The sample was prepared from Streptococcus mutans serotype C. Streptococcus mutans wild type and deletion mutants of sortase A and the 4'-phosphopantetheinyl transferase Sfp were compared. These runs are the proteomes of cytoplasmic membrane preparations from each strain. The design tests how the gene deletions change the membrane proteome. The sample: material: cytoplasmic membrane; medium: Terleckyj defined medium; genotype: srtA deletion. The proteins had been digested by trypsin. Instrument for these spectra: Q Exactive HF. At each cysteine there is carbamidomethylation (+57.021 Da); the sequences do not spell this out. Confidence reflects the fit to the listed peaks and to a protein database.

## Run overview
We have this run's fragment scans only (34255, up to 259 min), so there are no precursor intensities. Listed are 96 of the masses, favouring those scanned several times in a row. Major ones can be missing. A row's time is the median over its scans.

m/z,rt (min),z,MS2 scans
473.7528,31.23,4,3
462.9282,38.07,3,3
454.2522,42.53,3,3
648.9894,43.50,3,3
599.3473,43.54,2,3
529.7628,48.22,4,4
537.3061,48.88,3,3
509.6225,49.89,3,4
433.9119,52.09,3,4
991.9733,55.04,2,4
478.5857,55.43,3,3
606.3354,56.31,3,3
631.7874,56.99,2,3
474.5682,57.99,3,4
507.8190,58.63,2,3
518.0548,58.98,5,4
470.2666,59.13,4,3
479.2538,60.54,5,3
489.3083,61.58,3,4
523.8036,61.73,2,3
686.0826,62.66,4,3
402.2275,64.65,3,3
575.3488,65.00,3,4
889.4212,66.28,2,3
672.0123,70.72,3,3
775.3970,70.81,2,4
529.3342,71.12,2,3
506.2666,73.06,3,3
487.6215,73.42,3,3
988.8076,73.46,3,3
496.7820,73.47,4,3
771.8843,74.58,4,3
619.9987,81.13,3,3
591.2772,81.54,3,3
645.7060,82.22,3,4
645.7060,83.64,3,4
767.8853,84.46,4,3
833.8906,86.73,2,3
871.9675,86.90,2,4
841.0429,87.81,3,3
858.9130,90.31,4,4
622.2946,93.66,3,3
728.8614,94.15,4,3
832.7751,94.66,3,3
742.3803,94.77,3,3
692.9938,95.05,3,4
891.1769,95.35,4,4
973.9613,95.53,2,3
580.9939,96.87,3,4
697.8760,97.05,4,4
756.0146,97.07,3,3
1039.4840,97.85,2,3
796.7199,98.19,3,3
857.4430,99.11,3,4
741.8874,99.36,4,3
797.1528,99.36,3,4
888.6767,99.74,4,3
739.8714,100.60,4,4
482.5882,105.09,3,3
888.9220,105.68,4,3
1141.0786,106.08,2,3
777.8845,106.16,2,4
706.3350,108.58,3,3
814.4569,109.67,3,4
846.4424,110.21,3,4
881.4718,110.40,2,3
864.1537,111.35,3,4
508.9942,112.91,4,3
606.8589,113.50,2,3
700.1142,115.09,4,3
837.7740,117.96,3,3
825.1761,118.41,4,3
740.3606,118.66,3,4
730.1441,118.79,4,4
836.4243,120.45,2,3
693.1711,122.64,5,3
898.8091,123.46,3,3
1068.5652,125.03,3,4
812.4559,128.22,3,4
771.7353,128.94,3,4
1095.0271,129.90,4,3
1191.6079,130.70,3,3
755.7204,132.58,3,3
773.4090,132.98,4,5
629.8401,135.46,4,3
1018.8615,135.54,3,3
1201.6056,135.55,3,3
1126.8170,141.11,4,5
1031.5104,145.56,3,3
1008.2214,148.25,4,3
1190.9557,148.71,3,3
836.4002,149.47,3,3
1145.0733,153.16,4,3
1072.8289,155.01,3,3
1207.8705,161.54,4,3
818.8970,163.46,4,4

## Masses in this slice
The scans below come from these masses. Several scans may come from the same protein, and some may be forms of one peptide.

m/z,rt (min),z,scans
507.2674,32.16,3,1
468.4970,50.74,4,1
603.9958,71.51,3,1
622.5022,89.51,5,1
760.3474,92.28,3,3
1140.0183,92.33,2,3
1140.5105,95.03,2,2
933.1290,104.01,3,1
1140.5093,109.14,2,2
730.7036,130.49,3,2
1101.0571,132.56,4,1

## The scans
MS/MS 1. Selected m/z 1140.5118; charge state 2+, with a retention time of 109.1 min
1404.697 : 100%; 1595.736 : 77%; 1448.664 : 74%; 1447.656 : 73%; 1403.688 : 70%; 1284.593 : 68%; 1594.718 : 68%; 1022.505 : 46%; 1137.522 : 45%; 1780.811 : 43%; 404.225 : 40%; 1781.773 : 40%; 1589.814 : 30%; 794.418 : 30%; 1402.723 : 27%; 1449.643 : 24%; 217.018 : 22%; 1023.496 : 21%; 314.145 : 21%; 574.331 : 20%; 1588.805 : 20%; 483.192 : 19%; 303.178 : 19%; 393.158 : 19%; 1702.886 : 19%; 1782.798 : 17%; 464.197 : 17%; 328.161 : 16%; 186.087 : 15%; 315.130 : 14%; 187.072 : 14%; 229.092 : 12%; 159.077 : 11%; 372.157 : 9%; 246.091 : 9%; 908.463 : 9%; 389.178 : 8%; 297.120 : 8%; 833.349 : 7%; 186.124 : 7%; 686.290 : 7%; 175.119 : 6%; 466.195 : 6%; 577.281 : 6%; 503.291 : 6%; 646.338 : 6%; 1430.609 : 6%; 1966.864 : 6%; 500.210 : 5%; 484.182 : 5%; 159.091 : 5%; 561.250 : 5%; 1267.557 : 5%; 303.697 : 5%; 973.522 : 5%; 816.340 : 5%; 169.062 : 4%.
Explained peaks: 159.077 [internal TG], 159.091 [imm. W], 169.062 [b2-NH3], 175.119 [y1], 186.087 [b2], 187.072 [internal Q[Deamidated]G], 229.092 [internal NN], 297.120 [b3-H2O], 303.178 [y3], 315.130 [b3], 372.157 [b4], 404.225 [y4], 500.210 [b5], 503.291 [y5], 574.331 [y6], 686.290 [b6], 794.418 [y8], 816.340 [b7-NH3], 833.349 [b7], 908.463 [y9], 1022.505 [y10], 1137.522 [y11], 1267.557 [y12-NH3], 1284.593 [y12], 1447.656 [y13], 1448.664 [y13 isotope], 1594.718 [y14], 1780.811 [y15]
ID: NAQ[Deamidated]GQWFYFDNNGYAVTGAR (0.50); or NAQGQ[Deamidated]WFYFDNNGYAVTGAR (0.25); or N[Deamidated]AQGQWFYFDNNGYAVTGAR (0.20)

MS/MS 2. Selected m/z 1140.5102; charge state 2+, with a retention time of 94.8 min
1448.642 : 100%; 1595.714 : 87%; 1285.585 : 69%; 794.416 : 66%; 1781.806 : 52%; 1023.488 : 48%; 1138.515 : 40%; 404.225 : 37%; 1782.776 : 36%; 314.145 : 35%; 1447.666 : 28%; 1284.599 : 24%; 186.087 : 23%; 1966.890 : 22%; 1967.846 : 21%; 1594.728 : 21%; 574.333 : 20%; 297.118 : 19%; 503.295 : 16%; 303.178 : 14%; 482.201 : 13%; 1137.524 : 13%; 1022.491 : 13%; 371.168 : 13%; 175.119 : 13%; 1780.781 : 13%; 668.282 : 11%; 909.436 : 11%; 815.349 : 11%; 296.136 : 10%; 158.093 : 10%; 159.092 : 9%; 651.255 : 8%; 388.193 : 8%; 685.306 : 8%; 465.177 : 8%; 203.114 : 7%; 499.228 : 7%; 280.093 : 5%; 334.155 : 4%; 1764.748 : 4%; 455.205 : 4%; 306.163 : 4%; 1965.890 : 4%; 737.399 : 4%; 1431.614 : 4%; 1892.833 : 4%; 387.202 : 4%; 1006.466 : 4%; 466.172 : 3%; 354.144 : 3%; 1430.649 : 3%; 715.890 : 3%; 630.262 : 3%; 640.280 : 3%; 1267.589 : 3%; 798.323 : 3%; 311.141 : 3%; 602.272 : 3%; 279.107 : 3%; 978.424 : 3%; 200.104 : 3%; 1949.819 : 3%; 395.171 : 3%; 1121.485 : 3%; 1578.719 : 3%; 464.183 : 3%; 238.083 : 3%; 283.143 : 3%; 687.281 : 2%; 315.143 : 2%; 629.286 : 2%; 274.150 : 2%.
Explained peaks: 158.093 [a2], 159.092 [imm. W], 175.119 [y1], 186.087 [b2], 200.104 [internal AQ], 283.143 [internal FY-CO], 296.136 [b3-H2O], 297.118 [b3-NH3], 303.178 [y3], 306.163 [internal WF-CO], 311.141 [internal FY], 314.145 [b3], 315.143 [internal QW], 334.155 [internal WF], 354.144 [b4-NH3], 371.168 [b4], 387.202 [y4-NH3], 404.225 [y4], 482.201 [b5-NH3], 499.228 [b5], 503.295 [y5], 574.333 [y6], 668.282 [b6-NH3], 685.306 [b6], 737.399 [y7], 794.416 [y8], 815.349 [b7-NH3], 909.436 [y9], 1006.466 [y10-NH3], 1023.488 [y10], 1121.485 [y11-NH3], 1138.515 [y11], 1285.585 [y12], 1430.649 [y13-H2O], 1431.614 [y13-NH3], 1448.642 [y13], 1595.714 [y14], 1781.806 [y15], 1892.833 [y16-NH3], 1966.890 [y17]
ID: NAQGQWFYFDNN[Deamidated]GYAVTGAR (0.99)

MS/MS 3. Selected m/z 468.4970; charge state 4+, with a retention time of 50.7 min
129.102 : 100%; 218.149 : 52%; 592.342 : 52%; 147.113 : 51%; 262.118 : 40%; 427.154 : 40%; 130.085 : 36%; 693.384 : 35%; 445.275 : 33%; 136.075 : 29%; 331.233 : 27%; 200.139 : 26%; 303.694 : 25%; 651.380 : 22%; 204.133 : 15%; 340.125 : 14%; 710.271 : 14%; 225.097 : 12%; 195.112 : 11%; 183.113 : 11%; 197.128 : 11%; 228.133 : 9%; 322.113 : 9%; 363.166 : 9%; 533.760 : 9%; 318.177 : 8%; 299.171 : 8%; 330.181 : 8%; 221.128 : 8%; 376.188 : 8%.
Explained peaks: 129.102 [y1-H2O], 130.085 [y1-NH3], 147.113 [y1], 200.139 [y2-H2O], 218.149 [y2], 225.097 [internal SH], 228.133 [internal VQ], 262.118 [internal FN], 299.171 [internal NIA], 322.113 [b3-H2O], 331.233 [y3], 340.125 [b3], 363.166 [internal TFN], 427.154 [b4], 445.275 [y4], 592.342 [y5], 693.384 [y6], 710.271 [b7]
ID: DSHSPGEKVQLTFNIAK (0.99)

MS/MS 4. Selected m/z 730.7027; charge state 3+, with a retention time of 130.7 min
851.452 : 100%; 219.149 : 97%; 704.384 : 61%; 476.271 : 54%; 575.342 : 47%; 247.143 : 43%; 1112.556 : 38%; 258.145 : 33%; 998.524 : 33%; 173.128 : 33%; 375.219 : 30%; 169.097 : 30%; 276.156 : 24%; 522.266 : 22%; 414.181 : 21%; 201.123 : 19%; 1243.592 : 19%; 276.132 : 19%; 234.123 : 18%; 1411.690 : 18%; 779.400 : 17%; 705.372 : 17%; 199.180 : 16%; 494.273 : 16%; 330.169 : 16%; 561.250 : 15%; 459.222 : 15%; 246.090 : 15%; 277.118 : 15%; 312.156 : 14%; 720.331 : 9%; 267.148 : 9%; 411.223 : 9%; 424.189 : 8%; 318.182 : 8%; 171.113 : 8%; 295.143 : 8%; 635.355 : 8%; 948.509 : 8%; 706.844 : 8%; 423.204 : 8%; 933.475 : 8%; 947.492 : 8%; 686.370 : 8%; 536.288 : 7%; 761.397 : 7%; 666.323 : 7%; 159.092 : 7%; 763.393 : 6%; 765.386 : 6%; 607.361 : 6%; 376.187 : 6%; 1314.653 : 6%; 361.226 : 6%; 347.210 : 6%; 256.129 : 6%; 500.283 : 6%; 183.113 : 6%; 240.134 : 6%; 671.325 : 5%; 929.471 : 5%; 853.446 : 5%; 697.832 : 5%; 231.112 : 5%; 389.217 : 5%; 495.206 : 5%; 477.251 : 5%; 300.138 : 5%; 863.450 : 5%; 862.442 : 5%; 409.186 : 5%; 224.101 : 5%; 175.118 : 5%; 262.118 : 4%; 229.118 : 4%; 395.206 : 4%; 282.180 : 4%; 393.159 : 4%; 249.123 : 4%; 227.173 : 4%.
Explained peaks: 169.097 [internal PA], 171.113 [internal VA], 173.128 [internal VT-CO], 183.113 [internal VT-H2O], 201.123 [internal VT], 219.149 [a2], 229.118 [internal EV], 234.123 [internal NF-CO], 246.090 [internal MN], 247.143 [b2], 249.123 [internal FE-CO], 256.129 [internal SPA], 258.145 [y2-H2O], 262.118 [internal NF], 267.148 [internal FF-CO], 276.132 [internal AGF], 276.156 [y2], 277.118 [internal FE], 295.143 [internal FF], 300.138 [internal PAM], 318.182 [b3], 375.219 [y3], 376.187 [internal FEV], 389.217 [internal AGFI], 393.159 [internal MNF], 409.186 [internal NFF], 414.181 [internal PAMN], 424.189 [internal FFE], 476.271 [y4], 494.273 [a5], 522.266 [b5], 561.250 [internal PAMNF], 575.342 [y5], 607.361 [a6], 635.355 [b6], 686.370 [y6-H2O], 697.832 [y12-NH3^2], 704.384 [y6], 761.397 [b8-H2O], 779.400 [b8], 851.452 [y7], 929.471 [b10-H2O], 947.492 [b10], 998.524 [y8], 1112.556 [y9], 1243.592 [y10], 1314.653 [y11], 1411.690 [y12]
ID: FVAGFIGSPAMNFFEVTVEK (0.99)

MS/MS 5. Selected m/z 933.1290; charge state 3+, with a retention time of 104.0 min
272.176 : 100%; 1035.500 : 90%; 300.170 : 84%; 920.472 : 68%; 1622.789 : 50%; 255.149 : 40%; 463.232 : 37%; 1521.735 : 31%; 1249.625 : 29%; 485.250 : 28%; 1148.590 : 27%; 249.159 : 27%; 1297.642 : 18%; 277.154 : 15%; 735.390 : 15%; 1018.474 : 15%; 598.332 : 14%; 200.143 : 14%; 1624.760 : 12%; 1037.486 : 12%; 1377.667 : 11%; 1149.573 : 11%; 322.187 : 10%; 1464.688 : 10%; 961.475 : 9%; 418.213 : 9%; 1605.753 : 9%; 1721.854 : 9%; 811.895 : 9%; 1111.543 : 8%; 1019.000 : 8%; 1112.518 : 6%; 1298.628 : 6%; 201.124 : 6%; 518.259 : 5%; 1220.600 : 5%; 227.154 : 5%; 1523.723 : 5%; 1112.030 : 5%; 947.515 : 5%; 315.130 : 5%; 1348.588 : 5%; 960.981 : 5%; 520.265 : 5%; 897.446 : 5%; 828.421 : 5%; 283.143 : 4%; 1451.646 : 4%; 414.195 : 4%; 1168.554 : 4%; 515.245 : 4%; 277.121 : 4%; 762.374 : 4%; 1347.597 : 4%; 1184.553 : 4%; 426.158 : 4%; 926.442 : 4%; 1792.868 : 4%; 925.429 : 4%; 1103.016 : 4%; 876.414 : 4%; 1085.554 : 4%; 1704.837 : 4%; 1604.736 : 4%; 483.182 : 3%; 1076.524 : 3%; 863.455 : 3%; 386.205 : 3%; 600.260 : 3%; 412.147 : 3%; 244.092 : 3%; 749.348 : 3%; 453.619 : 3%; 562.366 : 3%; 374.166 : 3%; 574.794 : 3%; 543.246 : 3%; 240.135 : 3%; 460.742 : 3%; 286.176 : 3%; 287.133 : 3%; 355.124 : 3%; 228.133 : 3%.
Explained peaks: 201.124 [internal VT], 244.092 [internal DGA], 249.159 [internal LY-CO], 272.176 [a2], 277.154 [internal LY], 300.170 [b2], 315.130 [internal DGAA], 322.187 [y2], 374.166 [internal TGSQ], 414.195 [internal IN[Deamidated]GQ], 460.742 [y7^2], 463.232 [b3], 485.250 [y3], 518.259 [y8^2], 574.794 [y9^2], 598.332 [y4], 735.390 [y5], 762.374 [b6], 811.895 [y14^2], 863.455 [y6], 920.472 [y7], 960.981 [y18^2], 961.475 [y18^2 isotope], 1018.474 [y8-NH3], 1035.500 [y8], 1103.016 [y21-NH3^2], 1111.543 [y21^2], 1148.590 [y9], 1249.625 [y10], 1297.642 [y24-NH3^2], 1377.667 [y11], 1521.735 [y13], 1605.753 [y14-NH3], 1622.789 [y14], 1704.837 [y15-NH3], 1721.854 [y15], 1792.868 [y16]
ID: WLYLGEDGAAVTGSQTIN[Deamidated]GQHLYFR (0.99)

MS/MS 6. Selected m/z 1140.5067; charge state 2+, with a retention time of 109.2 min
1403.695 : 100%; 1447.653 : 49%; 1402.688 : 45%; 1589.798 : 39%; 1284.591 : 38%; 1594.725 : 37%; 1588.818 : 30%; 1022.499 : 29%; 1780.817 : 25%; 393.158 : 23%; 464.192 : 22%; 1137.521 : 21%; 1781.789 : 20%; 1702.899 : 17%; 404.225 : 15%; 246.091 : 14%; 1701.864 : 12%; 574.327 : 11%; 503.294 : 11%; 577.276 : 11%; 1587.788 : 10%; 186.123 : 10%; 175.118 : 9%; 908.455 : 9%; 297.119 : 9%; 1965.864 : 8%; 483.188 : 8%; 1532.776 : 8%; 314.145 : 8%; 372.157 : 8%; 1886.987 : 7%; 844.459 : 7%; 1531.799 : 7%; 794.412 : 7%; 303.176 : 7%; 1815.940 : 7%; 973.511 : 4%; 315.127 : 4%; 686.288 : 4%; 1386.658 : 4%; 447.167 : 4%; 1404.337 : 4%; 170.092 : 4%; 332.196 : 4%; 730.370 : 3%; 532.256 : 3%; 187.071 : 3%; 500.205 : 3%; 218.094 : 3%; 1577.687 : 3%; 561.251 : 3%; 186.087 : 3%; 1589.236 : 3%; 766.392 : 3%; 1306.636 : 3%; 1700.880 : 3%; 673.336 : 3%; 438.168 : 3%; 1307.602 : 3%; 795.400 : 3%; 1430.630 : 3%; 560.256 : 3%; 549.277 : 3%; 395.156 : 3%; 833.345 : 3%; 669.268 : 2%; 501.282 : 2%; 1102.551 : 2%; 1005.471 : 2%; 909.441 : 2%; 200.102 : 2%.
The same precursor as scan 2, but 14 min later. A modification may sit on another residue here, which would move the fragments between the two sites. Recurring here: scan 2's b2, y1, y3, y4, y5, y6 and y8.
Explained peaks: 175.118 [y1], 186.087 [b2], 187.071 [internal Q[Deamidated]G], 297.119 [b3-H2O], 303.176 [y3], 315.127 [b3], 404.225 [y4], 483.188 [b5-NH3], 500.205 [b5], 503.294 [y5], 560.256 [y11-H2O^2], 574.327 [y6], 669.268 [b6-NH3], 686.288 [b6], 794.412 [y8], 833.345 [b7], 908.455 [y9], 1005.471 [y10-NH3], 1022.499 [y10], 1137.521 [y11], 1284.591 [y12], 1430.630 [y13-NH3], 1447.653 [y13], 1577.687 [y14-NH3], 1594.725 [y14], 1780.817 [y15], 1965.864 [y17]
ID: NAQ[Deamidated]GQWFYFDNNGYAVTGAR (0.50); or N[Deamidated]AQGQWFYFDNNGYAVTGAR (0.45)

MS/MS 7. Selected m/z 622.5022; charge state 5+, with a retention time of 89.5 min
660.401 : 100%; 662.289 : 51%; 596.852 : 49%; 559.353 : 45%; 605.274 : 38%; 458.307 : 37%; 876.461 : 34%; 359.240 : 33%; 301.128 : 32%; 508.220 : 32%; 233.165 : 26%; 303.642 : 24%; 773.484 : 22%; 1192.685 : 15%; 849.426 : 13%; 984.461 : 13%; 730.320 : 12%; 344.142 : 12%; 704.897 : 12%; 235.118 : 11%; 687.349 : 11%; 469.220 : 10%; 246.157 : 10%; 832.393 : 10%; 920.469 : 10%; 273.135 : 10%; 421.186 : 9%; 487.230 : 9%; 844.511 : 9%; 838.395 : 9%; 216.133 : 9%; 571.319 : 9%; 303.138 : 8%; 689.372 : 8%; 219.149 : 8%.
Explained peaks: 235.118 [b4-H2O^2], 273.135 [a2], 301.128 [b2], 303.138 [y6^2], 421.186 [y4], 469.220 [b4-H2O], 487.230 [b4], 508.220 [y5], 605.274 [y6], 662.289 [y7], 730.320 [b6]
ID: HYSVENFNLDIHDKEFIVFVGPSGCGK (0.90)

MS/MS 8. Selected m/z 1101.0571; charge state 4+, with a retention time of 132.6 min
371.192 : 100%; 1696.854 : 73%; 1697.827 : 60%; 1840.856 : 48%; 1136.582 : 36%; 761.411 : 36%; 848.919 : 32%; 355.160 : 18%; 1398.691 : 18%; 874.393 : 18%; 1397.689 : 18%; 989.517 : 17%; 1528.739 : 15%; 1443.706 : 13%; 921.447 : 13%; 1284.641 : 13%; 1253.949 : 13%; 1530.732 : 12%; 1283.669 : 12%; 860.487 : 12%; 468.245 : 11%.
Explained peaks: 355.160 [internal PQE], 371.192 [b3], 468.245 [internal PQEL], 761.411 [y6], 848.919 [y14^2], 860.487 [y7], 989.517 [y8], 1136.582 [y9], 1283.669 [y10], 1397.689 [y11], 1398.691 [y11 isotope], 1528.739 [y12], 1696.854 [y14], 1697.827 [b31-NH3^2], 1840.856 [y16]
ID: IEQIGTPQELYNEPANKFVAGFIGSPAMNFFEVTVEKER via the M+1 peak (0.70); or IEQIGTPQELYNEPAN[Deamidated]KFVAGFIGSPAMNFFEVTVEKER (0.10); or another sequence or form (0.20)

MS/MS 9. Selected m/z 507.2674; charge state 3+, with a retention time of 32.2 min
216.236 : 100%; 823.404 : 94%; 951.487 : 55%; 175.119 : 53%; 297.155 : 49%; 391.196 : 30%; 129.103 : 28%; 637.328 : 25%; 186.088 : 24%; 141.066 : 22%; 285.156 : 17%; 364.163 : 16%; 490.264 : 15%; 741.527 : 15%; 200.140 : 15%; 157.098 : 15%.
Explained peaks: 129.103 [internal GV-CO], 157.098 [internal GV], 175.119 [y1], 186.088 [b2], 285.156 [internal GVQ], 391.196 [y3], 490.264 [y4], 637.328 [y5], 823.404 [y7], 951.487 [y8]
ID: ANGVQVKGEFVTDR (0.99)

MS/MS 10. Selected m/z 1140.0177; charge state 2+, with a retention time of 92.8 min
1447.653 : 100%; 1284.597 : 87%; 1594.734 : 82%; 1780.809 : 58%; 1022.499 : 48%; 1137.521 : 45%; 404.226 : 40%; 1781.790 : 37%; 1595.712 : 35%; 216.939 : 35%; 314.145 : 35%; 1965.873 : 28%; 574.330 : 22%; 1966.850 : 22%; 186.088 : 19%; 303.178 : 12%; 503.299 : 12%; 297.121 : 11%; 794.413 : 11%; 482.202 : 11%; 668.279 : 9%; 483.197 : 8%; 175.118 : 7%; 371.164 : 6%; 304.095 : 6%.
Relative to scan 2, this peptide measures about 0.98 Da lighter. Recurring here: that scan's b3, b4, y1, y3, y4, y5, y6 and y8. Shifted by that mass: scan 2's y10 to 1022.499, y11 to 1137.521, y12 to 1284.597, y13 to 1447.653, y14 to 1594.734.
Explained peaks: 175.118 [y1], 186.088 [b2], 297.121 [b3-NH3], 303.178 [y3], 314.145 [b3], 371.164 [b4], 404.226 [y4], 482.202 [b5-NH3], 503.299 [y5], 574.330 [y6], 668.279 [b6-NH3], 794.413 [y8], 1022.499 [y10], 1137.521 [y11], 1284.597 [y12], 1447.653 [y13], 1594.734 [y14], 1780.809 [y15], 1965.873 [y17]
ID: NAQGQWFYFDNNGYAVTGAR (0.99)

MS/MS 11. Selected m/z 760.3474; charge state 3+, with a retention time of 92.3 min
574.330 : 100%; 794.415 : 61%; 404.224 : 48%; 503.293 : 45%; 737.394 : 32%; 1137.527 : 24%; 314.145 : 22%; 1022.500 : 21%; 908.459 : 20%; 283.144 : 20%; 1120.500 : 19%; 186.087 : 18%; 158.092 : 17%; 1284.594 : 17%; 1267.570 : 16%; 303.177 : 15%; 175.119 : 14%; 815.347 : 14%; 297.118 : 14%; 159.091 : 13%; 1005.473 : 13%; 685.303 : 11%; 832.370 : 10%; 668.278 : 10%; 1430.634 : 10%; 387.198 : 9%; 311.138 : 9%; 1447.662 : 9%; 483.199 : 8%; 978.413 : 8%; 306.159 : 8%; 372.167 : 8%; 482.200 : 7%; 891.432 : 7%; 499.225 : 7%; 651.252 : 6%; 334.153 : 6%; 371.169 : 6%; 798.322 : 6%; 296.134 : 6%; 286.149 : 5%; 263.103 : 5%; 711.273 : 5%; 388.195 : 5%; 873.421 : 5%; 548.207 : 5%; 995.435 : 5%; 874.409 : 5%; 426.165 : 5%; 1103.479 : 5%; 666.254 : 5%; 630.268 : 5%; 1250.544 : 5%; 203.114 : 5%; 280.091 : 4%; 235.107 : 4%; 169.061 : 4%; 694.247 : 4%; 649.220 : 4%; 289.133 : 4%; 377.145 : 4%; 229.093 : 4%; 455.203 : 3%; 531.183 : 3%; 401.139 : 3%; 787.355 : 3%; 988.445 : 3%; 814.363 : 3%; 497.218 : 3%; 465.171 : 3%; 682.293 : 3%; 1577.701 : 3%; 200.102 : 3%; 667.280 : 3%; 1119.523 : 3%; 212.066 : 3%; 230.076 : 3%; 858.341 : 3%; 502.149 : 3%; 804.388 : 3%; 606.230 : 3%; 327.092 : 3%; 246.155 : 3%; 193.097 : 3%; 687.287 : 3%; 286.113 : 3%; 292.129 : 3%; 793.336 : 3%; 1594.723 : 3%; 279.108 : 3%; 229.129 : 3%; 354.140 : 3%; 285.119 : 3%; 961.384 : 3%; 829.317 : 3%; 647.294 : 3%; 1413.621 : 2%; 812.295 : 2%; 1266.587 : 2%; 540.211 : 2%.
Same neutral mass as scan 10, in a different charge state. The peaks in common include scan 10's y5, y6, y8, y10, y11, y12, y13 and y14.
Explained peaks: 158.092 [a2], 159.091 [imm. W], 169.061 [b2-NH3], 175.119 [y1], 186.087 [b2], 200.102 [internal AQ], 229.093 [internal NN], 229.129 [y2-NH3], 230.076 [internal DN], 235.107 [internal YA], 246.155 [y2], 263.103 [internal FD], 283.144 [internal FY-CO], 286.113 [internal NNG], 286.149 [a3], 292.129 [internal GYA], 296.134 [b3-H2O], 297.118 [b3-NH3], 303.177 [y3], 306.159 [internal WF-CO], 311.138 [internal FY], 314.145 [b3], 334.153 [internal WF], 354.140 [b4-NH3], 371.169 [b4], 372.167 [internal GQW], 377.145 [internal FDN], 387.198 [y4-NH3], 401.139 [internal DNNG], 404.224 [y4], 426.165 [internal YFD], 482.200 [b5-NH3], 497.218 [internal WFY], 499.225 [b5], 503.293 [y5], 540.211 [internal YFDN], 574.330 [y6], 668.278 [b6-NH3], 685.303 [b6], 737.394 [y7], 794.415 [y8], 814.363 [b7-H2O], 815.347 [b7-NH3], 832.370 [b7], 891.432 [y9-NH3], 908.459 [y9], 978.413 [b8-NH3], 995.435 [b8], 1005.473 [y10-NH3], 1022.500 [y10], 1119.523 [y11-H2O], 1120.500 [y11-NH3], 1137.527 [y11], 1266.587 [y12-H2O], 1267.570 [y12-NH3], 1284.594 [y12], 1430.634 [y13-NH3], 1447.662 [y13], 1577.701 [y14-NH3], 1594.723 [y14]
ID: NAQGQWFYFDNNGYAVTGAR (0.99)

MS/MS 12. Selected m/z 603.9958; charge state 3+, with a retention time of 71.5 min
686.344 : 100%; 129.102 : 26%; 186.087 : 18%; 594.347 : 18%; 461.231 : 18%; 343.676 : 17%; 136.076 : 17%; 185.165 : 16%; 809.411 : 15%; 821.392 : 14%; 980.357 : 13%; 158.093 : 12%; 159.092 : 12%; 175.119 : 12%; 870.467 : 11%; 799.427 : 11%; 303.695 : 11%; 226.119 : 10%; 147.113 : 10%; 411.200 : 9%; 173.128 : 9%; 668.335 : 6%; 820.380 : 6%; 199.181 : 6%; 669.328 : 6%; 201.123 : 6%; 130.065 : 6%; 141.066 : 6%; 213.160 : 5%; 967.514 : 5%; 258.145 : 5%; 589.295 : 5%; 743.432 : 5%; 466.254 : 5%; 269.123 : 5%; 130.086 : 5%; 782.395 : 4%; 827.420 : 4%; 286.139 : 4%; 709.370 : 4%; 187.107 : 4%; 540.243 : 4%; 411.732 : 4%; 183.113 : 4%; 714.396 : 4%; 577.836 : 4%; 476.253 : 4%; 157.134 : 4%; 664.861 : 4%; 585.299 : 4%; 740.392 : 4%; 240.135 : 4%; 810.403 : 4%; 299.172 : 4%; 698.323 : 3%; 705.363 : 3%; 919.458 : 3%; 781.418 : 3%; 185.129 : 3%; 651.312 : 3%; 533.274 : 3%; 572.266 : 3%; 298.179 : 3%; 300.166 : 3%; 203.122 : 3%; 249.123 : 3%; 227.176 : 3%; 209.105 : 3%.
Explained peaks: 129.102 [y1-H2O], 130.086 [y1-NH3], 147.113 [y1], 157.134 [internal LA-CO], 158.093 [internal QG-CO], 173.128 [internal LS-CO], 183.113 [internal LS-H2O], 185.129 [internal LA], 185.165 [a2], 186.087 [internal QG], 201.123 [internal LS], 213.160 [b2], 226.119 [internal PQ], 258.145 [y2-H2O], 286.139 [internal DGL], 343.676 [y6^2], 411.200 [internal PQGQ], 461.231 [y4], 533.274 [y15^3], 540.243 [internal PQGQE], 572.266 [y5-NH3], 589.295 [y5], 668.335 [y6-H2O], 669.328 [y6-NH3], 686.344 [y6], 740.392 [b7], 781.418 [y7-H2O], 782.395 [y7-NH3], 799.427 [y7], 809.411 [b8-H2O], 810.403 [b8-NH3], 827.420 [b8], 870.467 [y8]
ID: LVNQDGLSLALPQGQEK (0.99)

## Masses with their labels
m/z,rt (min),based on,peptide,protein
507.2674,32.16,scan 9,ANGVQVKGEFVTDR,gtfB
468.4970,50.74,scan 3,DSHSPGEKVQLTFNIAK,ugpC
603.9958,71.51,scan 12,LVNQDGLSLALPQGQEK,ugpC
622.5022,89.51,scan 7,HYSVENFNLDIHDKEFIVFVGPSGCGK,ugpC
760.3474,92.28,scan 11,NAQGQWFYFDNNGYAVTGAR,gtfB
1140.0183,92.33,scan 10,NAQGQWFYFDNNGYAVTGAR,gtfB
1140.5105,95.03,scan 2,NAQGQWFYFDNN[Deamidated]GYAVTGAR,gtfB
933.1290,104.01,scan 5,WLYLGEDGAAVTGSQTIN[Deamidated]GQHLYFR,gtfB
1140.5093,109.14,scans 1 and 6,NAQ[Deamidated]GQWFYFDNNGYAVTGAR (site uncertain),gtfB
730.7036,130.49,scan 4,FVAGFIGSPAMNFFEVTVEK,ugpC
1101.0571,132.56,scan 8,IEQIGTPQELYNEPANKFVAGFIGSPAMNFFEVTVEKER via the M+1 peak (uncertain),ugpC

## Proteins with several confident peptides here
- Scans 1, 2, 5, 6, 9, 10 and 11: 3 peptides of Glucosyltransferase-I (gtfB, P08987). These scans cover residues 1225-1263 and 1285-1304 of its 1476 residues.
- Scans 3, 4, 7, 8 and 12: 5 peptides of Sn-glycerol-3-phosphate ABC transporter ATP-binding protein UgpC (ugpC, A0AAX1K3J9). These scans cover residues 18-44, 224-279 and 348-364 of its 377 residues.